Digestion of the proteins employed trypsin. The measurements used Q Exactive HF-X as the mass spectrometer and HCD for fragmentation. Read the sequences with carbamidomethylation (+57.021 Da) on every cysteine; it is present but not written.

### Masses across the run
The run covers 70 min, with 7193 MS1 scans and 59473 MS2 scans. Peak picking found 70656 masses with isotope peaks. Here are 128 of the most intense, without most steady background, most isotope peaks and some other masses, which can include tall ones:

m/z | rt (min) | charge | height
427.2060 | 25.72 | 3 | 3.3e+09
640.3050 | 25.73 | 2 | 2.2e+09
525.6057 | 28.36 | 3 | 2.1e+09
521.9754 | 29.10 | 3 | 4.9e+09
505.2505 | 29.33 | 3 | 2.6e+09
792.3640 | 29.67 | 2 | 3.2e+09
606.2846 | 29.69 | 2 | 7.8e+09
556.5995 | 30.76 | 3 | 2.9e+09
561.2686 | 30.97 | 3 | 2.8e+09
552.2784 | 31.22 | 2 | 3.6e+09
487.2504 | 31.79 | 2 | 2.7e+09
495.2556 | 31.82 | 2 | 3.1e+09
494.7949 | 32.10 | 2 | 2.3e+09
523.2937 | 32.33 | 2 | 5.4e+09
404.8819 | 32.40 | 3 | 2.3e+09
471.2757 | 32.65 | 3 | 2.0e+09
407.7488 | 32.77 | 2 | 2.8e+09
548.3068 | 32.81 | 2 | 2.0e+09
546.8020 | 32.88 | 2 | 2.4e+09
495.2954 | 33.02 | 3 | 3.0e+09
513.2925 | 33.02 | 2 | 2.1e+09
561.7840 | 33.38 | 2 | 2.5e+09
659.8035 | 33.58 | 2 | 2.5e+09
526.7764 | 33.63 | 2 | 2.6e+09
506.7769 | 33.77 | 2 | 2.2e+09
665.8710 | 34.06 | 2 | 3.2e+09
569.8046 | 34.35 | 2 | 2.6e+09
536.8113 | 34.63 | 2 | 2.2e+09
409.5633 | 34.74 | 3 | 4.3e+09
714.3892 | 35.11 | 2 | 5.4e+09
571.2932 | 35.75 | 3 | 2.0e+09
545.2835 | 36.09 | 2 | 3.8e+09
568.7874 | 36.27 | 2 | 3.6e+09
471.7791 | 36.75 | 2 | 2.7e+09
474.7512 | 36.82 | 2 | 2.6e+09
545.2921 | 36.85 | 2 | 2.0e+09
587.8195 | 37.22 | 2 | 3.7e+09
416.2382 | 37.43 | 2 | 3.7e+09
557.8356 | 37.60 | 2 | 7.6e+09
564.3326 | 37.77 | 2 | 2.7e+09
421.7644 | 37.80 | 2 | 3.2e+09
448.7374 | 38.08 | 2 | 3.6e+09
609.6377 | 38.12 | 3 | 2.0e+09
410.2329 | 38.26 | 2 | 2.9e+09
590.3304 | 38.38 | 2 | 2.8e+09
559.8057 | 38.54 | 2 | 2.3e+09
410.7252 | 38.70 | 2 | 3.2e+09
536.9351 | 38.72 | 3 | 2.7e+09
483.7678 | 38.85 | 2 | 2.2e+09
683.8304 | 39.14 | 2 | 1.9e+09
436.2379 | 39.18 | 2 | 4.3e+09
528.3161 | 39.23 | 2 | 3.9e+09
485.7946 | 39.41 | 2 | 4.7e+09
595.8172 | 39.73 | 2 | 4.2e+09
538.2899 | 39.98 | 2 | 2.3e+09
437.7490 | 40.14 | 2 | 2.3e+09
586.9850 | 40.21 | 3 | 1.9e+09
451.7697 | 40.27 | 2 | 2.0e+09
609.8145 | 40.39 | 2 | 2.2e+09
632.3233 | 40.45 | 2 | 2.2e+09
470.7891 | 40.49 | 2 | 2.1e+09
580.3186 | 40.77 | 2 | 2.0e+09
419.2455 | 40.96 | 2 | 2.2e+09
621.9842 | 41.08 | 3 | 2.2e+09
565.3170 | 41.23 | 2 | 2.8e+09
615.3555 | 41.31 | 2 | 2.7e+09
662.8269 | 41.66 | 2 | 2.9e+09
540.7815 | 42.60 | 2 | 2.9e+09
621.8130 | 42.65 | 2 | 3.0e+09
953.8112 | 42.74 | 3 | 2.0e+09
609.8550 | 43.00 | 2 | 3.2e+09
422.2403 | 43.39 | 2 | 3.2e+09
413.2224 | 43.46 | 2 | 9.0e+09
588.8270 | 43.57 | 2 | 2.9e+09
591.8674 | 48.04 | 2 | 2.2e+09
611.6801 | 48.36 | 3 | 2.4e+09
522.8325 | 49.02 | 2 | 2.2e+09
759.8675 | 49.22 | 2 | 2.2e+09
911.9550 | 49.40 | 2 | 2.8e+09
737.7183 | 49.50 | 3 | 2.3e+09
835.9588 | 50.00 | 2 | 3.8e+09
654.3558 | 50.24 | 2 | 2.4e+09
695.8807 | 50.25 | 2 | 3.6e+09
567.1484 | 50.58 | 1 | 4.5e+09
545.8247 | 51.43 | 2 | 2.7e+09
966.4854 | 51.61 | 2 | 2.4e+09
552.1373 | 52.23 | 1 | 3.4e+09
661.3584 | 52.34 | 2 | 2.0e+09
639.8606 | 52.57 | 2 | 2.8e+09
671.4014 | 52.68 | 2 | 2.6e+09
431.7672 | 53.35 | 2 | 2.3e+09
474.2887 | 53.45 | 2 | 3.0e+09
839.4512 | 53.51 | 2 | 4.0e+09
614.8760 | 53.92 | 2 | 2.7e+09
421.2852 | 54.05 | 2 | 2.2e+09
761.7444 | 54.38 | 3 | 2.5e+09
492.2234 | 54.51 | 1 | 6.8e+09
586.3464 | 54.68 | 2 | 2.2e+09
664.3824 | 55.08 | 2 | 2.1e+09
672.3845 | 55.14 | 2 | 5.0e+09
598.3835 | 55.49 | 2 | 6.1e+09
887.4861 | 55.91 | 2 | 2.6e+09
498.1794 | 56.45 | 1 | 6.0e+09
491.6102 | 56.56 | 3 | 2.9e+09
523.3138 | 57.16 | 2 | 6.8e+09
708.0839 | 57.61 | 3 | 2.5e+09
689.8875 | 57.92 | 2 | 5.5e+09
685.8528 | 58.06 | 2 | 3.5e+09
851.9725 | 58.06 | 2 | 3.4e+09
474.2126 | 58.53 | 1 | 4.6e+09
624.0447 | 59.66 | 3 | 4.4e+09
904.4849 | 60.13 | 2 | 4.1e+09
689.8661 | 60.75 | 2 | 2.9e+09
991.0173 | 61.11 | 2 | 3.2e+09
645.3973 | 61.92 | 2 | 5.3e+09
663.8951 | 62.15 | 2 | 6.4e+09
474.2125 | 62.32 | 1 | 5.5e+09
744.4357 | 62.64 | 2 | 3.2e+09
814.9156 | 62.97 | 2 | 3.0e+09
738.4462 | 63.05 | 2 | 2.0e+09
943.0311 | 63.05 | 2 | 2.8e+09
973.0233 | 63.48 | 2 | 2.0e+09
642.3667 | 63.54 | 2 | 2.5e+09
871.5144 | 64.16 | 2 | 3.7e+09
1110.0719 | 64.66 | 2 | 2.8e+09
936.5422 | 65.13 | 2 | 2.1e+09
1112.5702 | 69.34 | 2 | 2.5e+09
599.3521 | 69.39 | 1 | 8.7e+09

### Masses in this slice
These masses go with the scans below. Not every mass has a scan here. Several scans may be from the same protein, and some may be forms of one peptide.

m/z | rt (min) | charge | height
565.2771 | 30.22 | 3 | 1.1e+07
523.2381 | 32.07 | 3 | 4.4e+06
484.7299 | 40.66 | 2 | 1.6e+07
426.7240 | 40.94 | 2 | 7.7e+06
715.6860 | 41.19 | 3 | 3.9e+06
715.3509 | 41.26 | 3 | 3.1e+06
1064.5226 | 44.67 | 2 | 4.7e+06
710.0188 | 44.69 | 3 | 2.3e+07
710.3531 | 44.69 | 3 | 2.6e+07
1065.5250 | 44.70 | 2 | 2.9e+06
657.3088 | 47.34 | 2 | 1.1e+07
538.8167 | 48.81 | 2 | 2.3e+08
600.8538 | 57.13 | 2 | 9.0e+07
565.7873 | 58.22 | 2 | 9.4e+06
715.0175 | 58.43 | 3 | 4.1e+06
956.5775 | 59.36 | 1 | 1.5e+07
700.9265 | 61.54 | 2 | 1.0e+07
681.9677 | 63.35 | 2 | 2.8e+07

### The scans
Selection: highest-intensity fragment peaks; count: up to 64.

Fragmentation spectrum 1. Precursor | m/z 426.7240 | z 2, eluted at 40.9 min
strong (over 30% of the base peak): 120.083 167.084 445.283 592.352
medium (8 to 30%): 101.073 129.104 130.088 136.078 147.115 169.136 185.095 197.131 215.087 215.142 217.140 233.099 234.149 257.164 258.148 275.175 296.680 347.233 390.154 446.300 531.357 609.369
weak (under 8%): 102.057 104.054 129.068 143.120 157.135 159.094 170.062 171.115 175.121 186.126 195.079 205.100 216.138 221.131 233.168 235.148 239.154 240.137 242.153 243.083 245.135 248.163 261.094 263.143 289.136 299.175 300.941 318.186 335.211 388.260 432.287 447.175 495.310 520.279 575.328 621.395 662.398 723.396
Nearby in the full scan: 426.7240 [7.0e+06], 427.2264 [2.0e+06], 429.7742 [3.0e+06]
Potential peptides:
1. EMFGLQK, almost certain
Source protein: Endoribonuclease YbeY (ybeY, A0A2R8A019)
What each peak is: [(101.073, "Imm-Q"), (102.057, "a1"), (104.054, "Imm-M"), (120.083, "Imm-F"), (129.104, "y1-18"), (130.088, "y1-17"), (143.120, "GL-28 internal"), (147.115, "y1"), (171.115, "GL internal"), (205.100, "FG internal"), (233.099, "a2"), (242.153, "LQ internal"), (243.083, "b2-18"), (257.164, "y2-18"), (258.148, "y2-17"), (261.094, "b2"), (275.175, "y2"), (296.680, "y5^2+"), (299.175, "GLQ internal"), (318.186, "FGL internal"), (388.260, "y3"), (390.154, "b3-18"), (445.283, "y4"), (447.175, "b4-18"), (575.328, "y5-17"), (592.352, "y5"), (723.396, "y6")]

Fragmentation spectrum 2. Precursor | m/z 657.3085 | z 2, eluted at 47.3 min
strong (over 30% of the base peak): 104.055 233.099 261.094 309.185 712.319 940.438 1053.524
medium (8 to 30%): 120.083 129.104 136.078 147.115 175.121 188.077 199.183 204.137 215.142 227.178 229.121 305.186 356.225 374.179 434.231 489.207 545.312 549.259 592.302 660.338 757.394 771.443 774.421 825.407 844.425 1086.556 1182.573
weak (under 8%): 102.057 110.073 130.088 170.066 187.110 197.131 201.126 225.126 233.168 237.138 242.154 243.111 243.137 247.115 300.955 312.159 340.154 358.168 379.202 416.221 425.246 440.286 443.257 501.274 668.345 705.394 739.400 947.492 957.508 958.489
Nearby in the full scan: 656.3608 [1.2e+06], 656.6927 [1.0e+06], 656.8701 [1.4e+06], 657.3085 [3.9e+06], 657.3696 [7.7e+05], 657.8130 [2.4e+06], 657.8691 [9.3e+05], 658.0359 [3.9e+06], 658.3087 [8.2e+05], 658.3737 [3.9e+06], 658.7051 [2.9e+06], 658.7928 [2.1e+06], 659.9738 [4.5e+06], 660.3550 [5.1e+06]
Potential peptides:
1. MELDLYDETGK, almost certain
Source protein: Endoribonuclease YbeY (ybeY, A0A2R8A019)
What each peak is: [(102.057, "Imm-E"), (104.055, "Imm-M"), (129.104, "y1-18"), (130.088, "y1-17"), (136.078, "Imm-Y"), (147.115, "y1"), (187.110, "y2-17"), (201.126, "LD-28 internal"), (204.137, "y2"), (215.142, "EL-28 internal"), (225.126, "EL-18 internal"), (229.121, "LD internal"), (233.099, "a2"), (243.137, "EL internal"), (261.094, "b2"), (305.186, "y3"), (340.154, "ELD-18 internal"), (358.168, "ELD internal"), (374.179, "b3"), (416.221, "y4-18"), (434.231, "y4"), (489.207, "b4"), (549.259, "y5"), (712.319, "y6"), (825.407, "y7"), (940.438, "y8"), (1053.524, "y9"), (1182.573, "y10")]

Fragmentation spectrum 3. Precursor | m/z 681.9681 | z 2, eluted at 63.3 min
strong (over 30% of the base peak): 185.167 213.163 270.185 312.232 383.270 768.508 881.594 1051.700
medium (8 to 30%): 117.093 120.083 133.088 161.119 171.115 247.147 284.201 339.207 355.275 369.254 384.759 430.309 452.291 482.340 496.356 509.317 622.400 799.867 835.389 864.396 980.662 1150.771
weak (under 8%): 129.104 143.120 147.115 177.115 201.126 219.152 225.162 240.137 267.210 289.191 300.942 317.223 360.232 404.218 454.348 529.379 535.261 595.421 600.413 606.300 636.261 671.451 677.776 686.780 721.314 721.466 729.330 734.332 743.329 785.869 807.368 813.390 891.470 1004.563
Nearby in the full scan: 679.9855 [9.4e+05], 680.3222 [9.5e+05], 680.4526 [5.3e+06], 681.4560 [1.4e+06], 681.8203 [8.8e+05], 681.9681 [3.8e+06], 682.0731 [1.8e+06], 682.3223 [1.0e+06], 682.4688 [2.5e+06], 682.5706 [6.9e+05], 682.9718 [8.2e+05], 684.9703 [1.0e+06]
Potential peptides:
1. VIVAVLPAAVIGLK, almost certain
Source protein: Undecaprenyl-diphosphatase (uppP, A0AAW8RAN6)
What each peak is: [(129.104, "y1-18"), (143.120, "VA-28 internal"), (147.115, "y1"), (171.115, "VA internal"), (185.167, "a2"), (213.163, "b2"), (240.137, "PAA internal"), (270.185, "VAV internal"), (284.201, "IVA internal"), (312.232, "b3"), (317.223, "y3"), (339.207, "PAAV internal"), (355.275, "a4"), (383.270, "b4"), (384.759, "y8^2+"), (430.309, "y4"), (452.291, "PAAVI internal"), (454.348, "a5"), (482.340, "b5"), (509.317, "PAAVIG internal"), (529.379, "y5"), (595.421, "b6"), (600.413, "y6"), (671.451, "y7"), (768.508, "y8"), (881.594, "y9"), (980.662, "y10"), (1051.700, "y11"), (1150.771, "y12")]

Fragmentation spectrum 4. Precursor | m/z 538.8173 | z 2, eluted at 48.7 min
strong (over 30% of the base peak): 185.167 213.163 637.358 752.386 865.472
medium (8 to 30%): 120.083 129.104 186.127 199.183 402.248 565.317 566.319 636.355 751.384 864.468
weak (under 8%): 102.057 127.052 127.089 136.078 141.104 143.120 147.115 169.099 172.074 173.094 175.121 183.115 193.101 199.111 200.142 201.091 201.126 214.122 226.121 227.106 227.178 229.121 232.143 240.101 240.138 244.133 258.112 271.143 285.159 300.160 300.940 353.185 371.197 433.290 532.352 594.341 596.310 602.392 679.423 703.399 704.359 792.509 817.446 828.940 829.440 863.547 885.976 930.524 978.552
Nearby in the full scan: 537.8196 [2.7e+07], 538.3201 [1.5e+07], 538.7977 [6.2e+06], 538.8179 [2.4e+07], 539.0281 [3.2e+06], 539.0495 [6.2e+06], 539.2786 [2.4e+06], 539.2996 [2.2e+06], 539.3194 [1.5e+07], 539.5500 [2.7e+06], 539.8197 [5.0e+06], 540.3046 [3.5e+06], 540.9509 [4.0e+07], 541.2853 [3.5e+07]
Potential peptides:
1. VILDAYGLGR, almost certain
Source protein: Endoribonuclease YbeY (ybeY, A0A2R8A019)
What each peak is: [(136.078, "Imm-Y"), (175.121, "y1"), (185.167, "a2"), (213.163, "b2"), (232.143, "y2"), (300.160, "LDA internal"), (402.248, "y4"), (565.317, "y5"), (636.355, "y6"), (751.384, "y7"), (864.468, "y8")]

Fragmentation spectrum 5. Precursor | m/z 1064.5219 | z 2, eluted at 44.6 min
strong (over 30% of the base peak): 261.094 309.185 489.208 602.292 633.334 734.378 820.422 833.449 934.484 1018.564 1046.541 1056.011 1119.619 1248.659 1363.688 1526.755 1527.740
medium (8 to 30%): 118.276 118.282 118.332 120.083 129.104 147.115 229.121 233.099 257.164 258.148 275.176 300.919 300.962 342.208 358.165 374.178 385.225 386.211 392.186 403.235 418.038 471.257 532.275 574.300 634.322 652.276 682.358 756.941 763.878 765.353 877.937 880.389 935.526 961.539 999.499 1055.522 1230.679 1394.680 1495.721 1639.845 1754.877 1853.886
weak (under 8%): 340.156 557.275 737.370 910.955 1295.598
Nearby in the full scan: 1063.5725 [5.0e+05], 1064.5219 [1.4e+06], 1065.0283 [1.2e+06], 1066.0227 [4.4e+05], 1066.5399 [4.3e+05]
Relative to scan 2, this peptide measures about 814.43 Da heavier. Recurring here: that scan's b2, b3, b4 and y1. Moved by the same mass: that scan's y2 to 1018.564 (y9 here), y3 to 1119.619 (y10 here), y4 to 1248.659 (y11 here), y5 to 1363.688 (y12 here), y6 to 1526.755 (y13 here).
Potential peptides:
1. MELDLYDETGKVTTEQQK, almost certain
Source protein: Endoribonuclease YbeY (ybeY, A0A2R8A019)
What each peak is: [(129.104, "y1-18"), (147.115, "y1"), (229.121, "LD internal"), (233.099, "a2"), (257.164, "y2-18"), (258.148, "y2-17"), (261.094, "b2"), (275.176, "y2"), (340.156, "ELD-18 internal"), (342.208, "LDL internal"), (358.165, "ELD internal"), (374.178, "b3"), (385.225, "y3-18"), (386.211, "y3-17"), (392.186, "DLY internal"), (403.235, "y3"), (489.208, "b4"), (532.275, "y4"), (574.300, "a5"), (602.292, "b5"), (633.334, "y5"), (682.358, "y12^2+"), (734.378, "y6"), (763.878, "y13^2+"), (765.353, "b6"), (820.422, "y14^2+"), (833.449, "y7"), (877.937, "y15^2+"), (880.389, "b7"), (934.484, "y16^2+"), (961.539, "y8"), (1018.564, "y9"), (1055.522, "precursor-18^2+"), (1056.011, "precursor-17^2+"), (1119.619, "y10"), (1248.659, "y11"), (1295.598, "b11"), (1363.688, "y12"), (1394.680, "b12"), (1495.721, "b13"), (1526.755, "y13"), (1639.845, "y14"), (1754.877, "y15"), (1853.886, "b16")]

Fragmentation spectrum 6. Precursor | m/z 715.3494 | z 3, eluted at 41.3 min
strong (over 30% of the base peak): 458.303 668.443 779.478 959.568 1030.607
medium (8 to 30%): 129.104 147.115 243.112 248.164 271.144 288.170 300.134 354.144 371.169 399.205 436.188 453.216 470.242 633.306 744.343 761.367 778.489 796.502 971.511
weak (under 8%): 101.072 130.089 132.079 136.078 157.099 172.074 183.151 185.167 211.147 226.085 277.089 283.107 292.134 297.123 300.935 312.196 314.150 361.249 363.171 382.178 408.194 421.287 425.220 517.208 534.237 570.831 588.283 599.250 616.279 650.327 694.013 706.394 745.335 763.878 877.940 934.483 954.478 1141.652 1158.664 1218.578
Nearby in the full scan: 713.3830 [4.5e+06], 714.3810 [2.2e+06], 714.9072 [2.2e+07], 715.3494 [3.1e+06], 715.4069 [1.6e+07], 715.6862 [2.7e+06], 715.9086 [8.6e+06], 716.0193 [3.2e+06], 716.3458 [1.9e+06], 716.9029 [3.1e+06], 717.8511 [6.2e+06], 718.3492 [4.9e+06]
Compared with scan 5, the neutral mass is about 16.00 Da heavier. Shared peaks include that scan's y1, y13^2+, y15^2+ and y16^2+. Shifted by that mass: scan 5's b2 to 277.089.
Potential peptides:
1. M[Oxidation]ELDLYDETGKVTTEQQK, about even
Source protein: Endoribonuclease YbeY (ybeY, A0A2R8A019), if the peptide is right
What each peak is: [(101.072, "Imm-Q"), (129.104, "y1-18"), (130.089, "y1-17"), (136.078, "Imm-Y"), (147.115, "y1"), (277.089, "b2"), (694.013, "precursor-64^3+"), (763.878, "y13^2+"), (877.940, "y15^2+"), (934.483, "y16^2+")]
Looks chimeric with: VGNQAYQPLPITK (2+, m/z 714.91): b2 157.099, y2 248.164, b3 271.144, y3 361.249, b4 399.205, y4 458.303, b5 470.242, b6 633.306, y6 668.443, b7 761.367, y7 796.502, y8 959.568, b9 971.511, y9 1030.607, y10 1158.664

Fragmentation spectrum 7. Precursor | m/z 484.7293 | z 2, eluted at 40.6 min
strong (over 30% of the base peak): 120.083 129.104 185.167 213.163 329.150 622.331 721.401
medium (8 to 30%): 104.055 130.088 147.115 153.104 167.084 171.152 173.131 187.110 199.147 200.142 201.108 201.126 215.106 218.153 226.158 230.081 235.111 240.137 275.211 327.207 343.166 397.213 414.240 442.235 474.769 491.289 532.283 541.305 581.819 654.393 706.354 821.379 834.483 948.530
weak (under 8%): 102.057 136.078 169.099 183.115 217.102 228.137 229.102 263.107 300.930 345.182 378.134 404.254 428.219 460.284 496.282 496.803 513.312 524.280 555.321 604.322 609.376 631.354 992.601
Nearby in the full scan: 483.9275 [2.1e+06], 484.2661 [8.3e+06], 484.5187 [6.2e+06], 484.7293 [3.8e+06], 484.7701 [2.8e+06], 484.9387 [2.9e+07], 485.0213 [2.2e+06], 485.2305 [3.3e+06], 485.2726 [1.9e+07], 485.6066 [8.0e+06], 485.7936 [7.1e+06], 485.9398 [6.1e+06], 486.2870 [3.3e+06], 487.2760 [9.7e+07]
Potential peptides:
1. FDDMLEAK, almost certain
Source protein: Undecaprenyl-diphosphatase (uppP, A0AAW8RAN6)
What each peak is: [(102.057, "Imm-E"), (104.055, "Imm-M"), (120.083, "Imm-F"), (129.104, "y1-18"), (130.088, "y1-17"), (147.115, "y1"), (200.142, "y2-18"), (201.126, "y2-17"), (218.153, "y2"), (235.111, "a2"), (263.107, "b2"), (378.134, "b3"), (460.284, "y4"), (706.354, "y6"), (821.379, "y7")]

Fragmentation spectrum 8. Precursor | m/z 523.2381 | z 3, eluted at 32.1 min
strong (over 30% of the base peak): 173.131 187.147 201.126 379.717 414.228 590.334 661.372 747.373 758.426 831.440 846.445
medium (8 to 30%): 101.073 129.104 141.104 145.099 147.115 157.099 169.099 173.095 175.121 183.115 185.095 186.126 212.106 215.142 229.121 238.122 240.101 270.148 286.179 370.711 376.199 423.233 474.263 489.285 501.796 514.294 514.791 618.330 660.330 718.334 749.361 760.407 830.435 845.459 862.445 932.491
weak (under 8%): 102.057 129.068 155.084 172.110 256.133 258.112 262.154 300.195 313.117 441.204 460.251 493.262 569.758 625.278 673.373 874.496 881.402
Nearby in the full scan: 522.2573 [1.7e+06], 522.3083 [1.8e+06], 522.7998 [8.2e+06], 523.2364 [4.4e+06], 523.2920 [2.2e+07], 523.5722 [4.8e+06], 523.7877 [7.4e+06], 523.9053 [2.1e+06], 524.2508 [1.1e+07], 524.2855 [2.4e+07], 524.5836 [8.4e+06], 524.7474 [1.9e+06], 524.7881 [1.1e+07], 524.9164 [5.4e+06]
Potential peptides:
1. TAEQAADYGHSFDR, highly likely
Source protein: Endoribonuclease YbeY (ybeY, A0A2R8A019)
What each peak is: [(101.073, "Imm-Q"), (102.057, "Imm-E"), (145.099, "a2"), (155.084, "b2-18"), (173.095, "b2"), (175.121, "y1"), (441.204, "y7^2+"), (569.758, "y10^2+"), (625.278, "y11-17^2+"), (718.334, "y6"), (881.402, "y7")]
Looks chimeric with: LSSPATLNSR (2+, m/z 523.29): b2 201.126, y2 262.154, y3 376.199, y4 489.285, y5 590.334, y6 661.372, y7 758.426, y8 845.459, y9 932.491

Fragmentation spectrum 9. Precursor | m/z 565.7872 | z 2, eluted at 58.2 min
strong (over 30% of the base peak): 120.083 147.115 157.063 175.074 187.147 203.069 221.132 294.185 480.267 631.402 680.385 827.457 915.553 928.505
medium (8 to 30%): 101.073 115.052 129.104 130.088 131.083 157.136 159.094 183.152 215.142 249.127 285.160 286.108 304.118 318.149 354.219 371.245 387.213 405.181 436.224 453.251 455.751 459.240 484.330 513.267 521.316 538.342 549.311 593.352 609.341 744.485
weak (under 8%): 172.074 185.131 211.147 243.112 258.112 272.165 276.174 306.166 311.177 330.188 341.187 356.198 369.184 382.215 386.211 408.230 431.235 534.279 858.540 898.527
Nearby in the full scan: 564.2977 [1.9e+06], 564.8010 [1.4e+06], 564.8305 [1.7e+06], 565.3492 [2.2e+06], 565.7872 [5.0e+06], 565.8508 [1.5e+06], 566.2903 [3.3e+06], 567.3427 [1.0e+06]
Potential peptides:
1. SDTFSLWFK, almost certain
Source protein: Undecaprenyl-diphosphatase (uppP, A0AAW8RAN6)
What each peak is: [(120.083, "Imm-F"), (129.104, "y1-18"), (130.088, "y1-17"), (147.115, "y1"), (159.094, "Imm-W"), (175.074, "a2"), (203.069, "b2"), (221.132, "TF-28 internal"), (249.127, "TF internal"), (276.174, "y2-18"), (286.108, "b3-18"), (294.185, "y2"), (304.118, "b3"), (455.751, "y7-18^2+"), (480.267, "y3"), (513.267, "y8-18^2+"), (534.279, "FSLW internal"), (593.352, "y4"), (680.385, "y5"), (827.457, "y6"), (928.505, "y7")]

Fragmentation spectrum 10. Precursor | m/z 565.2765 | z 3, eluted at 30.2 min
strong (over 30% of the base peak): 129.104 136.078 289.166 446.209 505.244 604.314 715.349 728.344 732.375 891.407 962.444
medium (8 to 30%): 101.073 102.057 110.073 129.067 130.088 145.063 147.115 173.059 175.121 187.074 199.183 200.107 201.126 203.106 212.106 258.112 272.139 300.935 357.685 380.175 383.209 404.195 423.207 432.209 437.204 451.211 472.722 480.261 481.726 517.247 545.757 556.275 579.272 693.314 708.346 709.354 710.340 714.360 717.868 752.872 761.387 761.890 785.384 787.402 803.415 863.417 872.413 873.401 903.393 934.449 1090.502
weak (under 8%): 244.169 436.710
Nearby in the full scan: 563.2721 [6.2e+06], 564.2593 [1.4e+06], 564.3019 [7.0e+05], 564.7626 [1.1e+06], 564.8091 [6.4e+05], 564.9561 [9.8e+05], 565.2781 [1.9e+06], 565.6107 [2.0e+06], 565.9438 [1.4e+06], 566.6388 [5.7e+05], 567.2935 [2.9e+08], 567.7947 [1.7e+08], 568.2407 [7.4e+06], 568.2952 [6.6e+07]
Potential peptides:
1. DGSTRPNYAQVTDNR, almost certain
Source protein: WxL domain-containing protein (CKN69_03080, A0A2R8A4Z1)
What each peak is: [(101.073, "Imm-Q"), (136.078, "Imm-Y"), (145.063, "a2"), (173.059, "b2"), (175.121, "y1"), (200.107, "AQ internal"), (201.126, "VT internal"), (212.106, "PN internal"), (272.139, "y2-17"), (289.166, "y2"), (357.685, "y6-18^2+"), (404.195, "y3"), (437.204, "b8-18^2+"), (446.209, "b8^2+"), (472.722, "b9-18^2+"), (481.726, "b9^2+"), (505.244, "y4"), (517.247, "b5"), (545.757, "b10^2+"), (604.314, "y5"), (709.354, "y12-17^2+"), (710.340, "b7-18"), (714.360, "y6-18"), (715.349, "y6-17"), (717.868, "y12^2+"), (728.344, "b7"), (732.375, "y6"), (752.872, "y13-17^2+"), (761.387, "y13^2+"), (761.890, "y13^2+ iso1"), (803.415, "y7"), (863.417, "a8"), (873.401, "b8-18"), (891.407, "b8"), (934.449, "a9"), (962.444, "b9"), (1090.502, "b10")]

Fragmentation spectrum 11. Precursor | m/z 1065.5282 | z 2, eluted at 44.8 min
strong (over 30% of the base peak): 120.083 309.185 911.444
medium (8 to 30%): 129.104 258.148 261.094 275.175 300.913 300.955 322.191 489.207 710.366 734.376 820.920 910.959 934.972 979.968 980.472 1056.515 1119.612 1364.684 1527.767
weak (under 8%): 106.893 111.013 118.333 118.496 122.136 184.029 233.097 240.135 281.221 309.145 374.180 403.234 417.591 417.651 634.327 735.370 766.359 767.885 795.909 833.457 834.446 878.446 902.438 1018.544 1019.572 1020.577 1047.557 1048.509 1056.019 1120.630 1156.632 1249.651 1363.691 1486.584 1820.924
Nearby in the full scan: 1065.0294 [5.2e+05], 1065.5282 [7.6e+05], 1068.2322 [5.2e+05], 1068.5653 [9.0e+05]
Potential peptides:
1. MELDLYDETGKVTTEQQK picked at isotope +2, almost certain
Source protein: Endoribonuclease YbeY (ybeY, A0A2R8A019)
What each peak is: [(129.104, "y1-18"), (233.097, "a2"), (258.148, "y2-17"), (261.094, "b2"), (275.175, "y2"), (374.180, "b3"), (403.234, "y3"), (489.207, "b4"), (734.376, "y6"), (833.457, "y7"), (1056.019, "precursor-17^2+"), (1056.515, "precursor-17^2+ iso1"), (1119.612, "y10"), (1363.691, "y12"), (1364.684, "y12 iso1")]

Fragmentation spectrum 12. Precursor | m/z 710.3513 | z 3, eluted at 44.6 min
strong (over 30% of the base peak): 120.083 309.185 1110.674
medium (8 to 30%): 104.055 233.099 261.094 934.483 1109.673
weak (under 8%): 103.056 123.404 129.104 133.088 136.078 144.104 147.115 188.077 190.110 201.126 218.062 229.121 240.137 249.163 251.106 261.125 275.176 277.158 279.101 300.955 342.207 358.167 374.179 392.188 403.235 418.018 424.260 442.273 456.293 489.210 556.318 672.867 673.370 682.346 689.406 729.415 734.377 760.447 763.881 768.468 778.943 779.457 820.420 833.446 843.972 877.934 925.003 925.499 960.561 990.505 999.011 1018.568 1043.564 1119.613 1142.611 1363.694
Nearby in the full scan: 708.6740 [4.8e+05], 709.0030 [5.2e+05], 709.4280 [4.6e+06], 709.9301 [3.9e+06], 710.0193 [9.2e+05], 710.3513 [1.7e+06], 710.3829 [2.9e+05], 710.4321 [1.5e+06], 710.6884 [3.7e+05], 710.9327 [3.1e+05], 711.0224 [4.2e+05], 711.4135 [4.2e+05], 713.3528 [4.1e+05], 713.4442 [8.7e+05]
Potential peptides:
1. MELDLYDETGKVTTEQQK picked at isotope +1, almost certain
Source protein: Endoribonuclease YbeY (ybeY, A0A2R8A019)
What each peak is: [(104.055, "Imm-M"), (129.104, "y1-18"), (136.078, "Imm-Y"), (147.115, "y1"), (233.099, "a2"), (261.094, "b2"), (275.176, "y2"), (342.207, "LDL internal"), (358.167, "ELD internal"), (374.179, "b3"), (392.188, "DLY internal"), (403.235, "y3"), (489.210, "b4"), (682.346, "y12^2+"), (734.377, "y6"), (763.881, "y13^2+"), (820.420, "y14^2+"), (833.446, "y7"), (877.934, "y15^2+"), (934.483, "y16^2+"), (999.011, "y17^2+"), (1018.568, "y9"), (1119.613, "y10"), (1363.694, "y12")]

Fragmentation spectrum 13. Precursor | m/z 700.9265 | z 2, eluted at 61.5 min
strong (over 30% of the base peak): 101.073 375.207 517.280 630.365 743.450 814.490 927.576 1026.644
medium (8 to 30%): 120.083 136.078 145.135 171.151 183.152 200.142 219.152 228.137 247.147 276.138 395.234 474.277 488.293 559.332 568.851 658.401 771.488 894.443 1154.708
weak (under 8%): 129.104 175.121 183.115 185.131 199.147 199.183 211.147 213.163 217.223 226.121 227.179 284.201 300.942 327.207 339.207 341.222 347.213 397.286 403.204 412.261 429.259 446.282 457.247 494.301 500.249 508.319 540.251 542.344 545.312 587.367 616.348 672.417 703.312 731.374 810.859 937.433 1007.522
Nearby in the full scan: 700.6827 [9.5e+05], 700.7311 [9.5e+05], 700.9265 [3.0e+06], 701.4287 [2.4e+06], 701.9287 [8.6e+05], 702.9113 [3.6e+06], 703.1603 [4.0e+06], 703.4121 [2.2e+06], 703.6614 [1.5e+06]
Potential peptides:
1. VFQVLALIPGTSR, almost certain
Source protein: Undecaprenyl-diphosphatase (uppP, A0AAW8RAN6)
What each peak is: [(101.073, "Imm-Q"), (120.083, "Imm-F"), (175.121, "y1"), (183.152, "IP-28 internal"), (185.131, "LA internal"), (199.183, "LI-28 internal"), (200.142, "QV-28 internal"), (211.147, "IP internal"), (213.163, "VL internal"), (219.152, "a2"), (227.179, "LI internal"), (228.137, "QV internal"), (247.147, "b2"), (276.138, "FQ internal"), (284.201, "VLA internal"), (341.222, "QVL internal"), (347.213, "a3"), (375.207, "b3"), (397.286, "VLAL internal"), (412.261, "QVLA internal"), (446.282, "a4"), (457.247, "b4-17"), (474.277, "b4"), (488.293, "FQVL internal"), (500.249, "y5-17"), (517.280, "y5"), (568.851, "y11-18^2+"), (587.367, "b5"), (630.365, "y6"), (658.401, "b6"), (743.450, "y7"), (771.488, "b7"), (814.490, "y8"), (927.576, "y9"), (1026.644, "y10"), (1154.708, "y11")]

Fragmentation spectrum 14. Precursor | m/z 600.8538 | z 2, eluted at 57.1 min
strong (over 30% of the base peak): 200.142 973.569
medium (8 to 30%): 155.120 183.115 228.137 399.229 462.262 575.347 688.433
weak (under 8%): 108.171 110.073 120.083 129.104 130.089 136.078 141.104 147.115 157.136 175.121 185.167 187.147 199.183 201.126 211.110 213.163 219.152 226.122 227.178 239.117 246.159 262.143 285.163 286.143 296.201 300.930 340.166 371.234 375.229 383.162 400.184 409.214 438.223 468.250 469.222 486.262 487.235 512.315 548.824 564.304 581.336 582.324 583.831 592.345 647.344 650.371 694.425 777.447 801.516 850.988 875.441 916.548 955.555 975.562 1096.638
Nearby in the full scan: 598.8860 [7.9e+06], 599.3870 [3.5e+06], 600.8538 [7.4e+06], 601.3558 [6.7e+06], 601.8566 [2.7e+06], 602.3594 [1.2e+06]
Potential peptides:
1. NIGDIIISIDK, almost certain
Source protein: Endoribonuclease YbeY (ybeY, A0A2R8A019)
What each peak is: [(129.104, "y1-18"), (130.089, "y1-17"), (147.115, "y1"), (183.115, "IS-18 internal"), (199.183, "II-28 internal"), (200.142, "a2"), (201.126, "IS internal"), (211.110, "b2-17"), (227.178, "II internal"), (228.137, "b2"), (262.143, "y2"), (285.163, "b3"), (286.143, "IGD internal"), (375.229, "y3"), (383.162, "b4-17"), (399.229, "IGDI internal"), (400.184, "b4"), (462.262, "y4"), (575.347, "y5"), (592.345, "precursor-17^2+"), (688.433, "y6"), (801.516, "y7"), (916.548, "y8"), (955.555, "y9-18"), (973.569, "y9")]

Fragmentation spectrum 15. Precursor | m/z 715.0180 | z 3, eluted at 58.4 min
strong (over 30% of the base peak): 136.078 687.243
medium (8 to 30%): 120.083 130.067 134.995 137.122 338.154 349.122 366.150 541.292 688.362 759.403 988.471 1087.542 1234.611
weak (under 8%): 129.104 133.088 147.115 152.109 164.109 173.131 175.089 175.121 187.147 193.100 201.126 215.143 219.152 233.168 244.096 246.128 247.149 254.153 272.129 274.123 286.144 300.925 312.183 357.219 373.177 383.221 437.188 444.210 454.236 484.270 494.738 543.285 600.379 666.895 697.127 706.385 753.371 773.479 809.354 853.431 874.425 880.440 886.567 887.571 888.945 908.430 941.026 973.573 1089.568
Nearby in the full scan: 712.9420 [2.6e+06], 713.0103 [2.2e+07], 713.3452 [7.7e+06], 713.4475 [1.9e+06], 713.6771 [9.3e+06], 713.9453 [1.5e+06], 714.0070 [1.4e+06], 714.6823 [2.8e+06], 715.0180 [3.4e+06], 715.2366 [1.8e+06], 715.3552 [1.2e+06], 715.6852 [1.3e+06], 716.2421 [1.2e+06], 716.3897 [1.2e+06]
Potential peptides: no reliable match

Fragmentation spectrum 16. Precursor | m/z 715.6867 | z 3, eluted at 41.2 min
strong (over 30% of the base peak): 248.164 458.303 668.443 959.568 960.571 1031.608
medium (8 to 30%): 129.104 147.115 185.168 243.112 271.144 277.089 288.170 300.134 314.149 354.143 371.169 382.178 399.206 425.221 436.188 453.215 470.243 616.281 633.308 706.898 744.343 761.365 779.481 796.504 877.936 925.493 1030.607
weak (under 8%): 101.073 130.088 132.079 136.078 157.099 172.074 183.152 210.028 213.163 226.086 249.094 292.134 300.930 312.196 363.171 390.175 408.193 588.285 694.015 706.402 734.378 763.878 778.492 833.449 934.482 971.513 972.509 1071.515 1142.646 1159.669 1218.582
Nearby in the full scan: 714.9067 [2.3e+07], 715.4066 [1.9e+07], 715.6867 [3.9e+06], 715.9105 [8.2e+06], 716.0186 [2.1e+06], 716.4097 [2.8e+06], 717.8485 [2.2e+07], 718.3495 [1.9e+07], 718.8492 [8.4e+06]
Potential peptides:
1. M[Oxidation]ELDLYDETGKVTTEQQK picked at isotope +1, more likely than not
Source protein: Endoribonuclease YbeY (ybeY, A0A2R8A019), if the peptide is right
What each peak is: [(101.073, "Imm-Q"), (129.104, "y1-18"), (130.088, "y1-17"), (136.078, "Imm-Y"), (147.115, "y1"), (249.094, "a2"), (277.089, "b2"), (390.175, "b3"), (694.015, "precursor-64^3+"), (734.378, "y6"), (763.878, "y13^2+"), (833.449, "y7"), (877.936, "y15^2+"), (934.482, "y16^2+")]

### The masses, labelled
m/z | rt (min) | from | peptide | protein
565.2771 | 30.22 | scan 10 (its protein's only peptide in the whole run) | DGSTRPNYAQVTDNR | WxL domain-containing protein (A0A2R8A4Z1) (rests on one peptide)
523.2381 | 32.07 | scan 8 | TAEQAADYGHSFDR | ybeY
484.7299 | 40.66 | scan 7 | FDDMLEAK | uppP
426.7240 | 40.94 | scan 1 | EMFGLQK | ybeY
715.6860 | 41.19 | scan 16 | M[Oxidation]ELDLYDETGKVTTEQQK picked at isotope +1 (uncertain) | ybeY, if the peptide is right
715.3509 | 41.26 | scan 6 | M[Oxidation]ELDLYDETGKVTTEQQK (uncertain) | ybeY, if the peptide is right
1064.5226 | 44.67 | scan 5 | MELDLYDETGKVTTEQQK | ybeY
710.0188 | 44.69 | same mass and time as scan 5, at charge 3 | MELDLYDETGKVTTEQQK | ybeY
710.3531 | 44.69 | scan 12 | MELDLYDETGKVTTEQQK picked at isotope +1 | ybeY
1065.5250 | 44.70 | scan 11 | MELDLYDETGKVTTEQQK picked at isotope +2 | ybeY
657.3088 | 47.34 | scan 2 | MELDLYDETGK | ybeY
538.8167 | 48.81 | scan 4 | VILDAYGLGR | ybeY
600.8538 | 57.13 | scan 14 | NIGDIIISIDK | ybeY
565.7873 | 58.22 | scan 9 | SDTFSLWFK | uppP
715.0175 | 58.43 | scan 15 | unknown | -
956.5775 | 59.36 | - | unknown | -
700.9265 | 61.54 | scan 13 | VFQVLALIPGTSR | uppP
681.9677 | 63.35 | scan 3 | VIVAVLPAAVIGLK | uppP

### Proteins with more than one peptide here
- Scans 1, 2, 4, 5, 8, 11, 12 and 14: 6 peptides of Endoribonuclease YbeY (ybeY, A0A2R8A019). These scans cover residues 1-18, 92-116 and 142-158 of its 158 residues. Scans 6 and 16 may belong here too.
- Scans 3, 7, 9 and 13: 4 peptides of Undecaprenyl-diphosphatase (uppP, A0AAW8RAN6). These scans cover residues 80-110 and 158-170 of its 272 residues.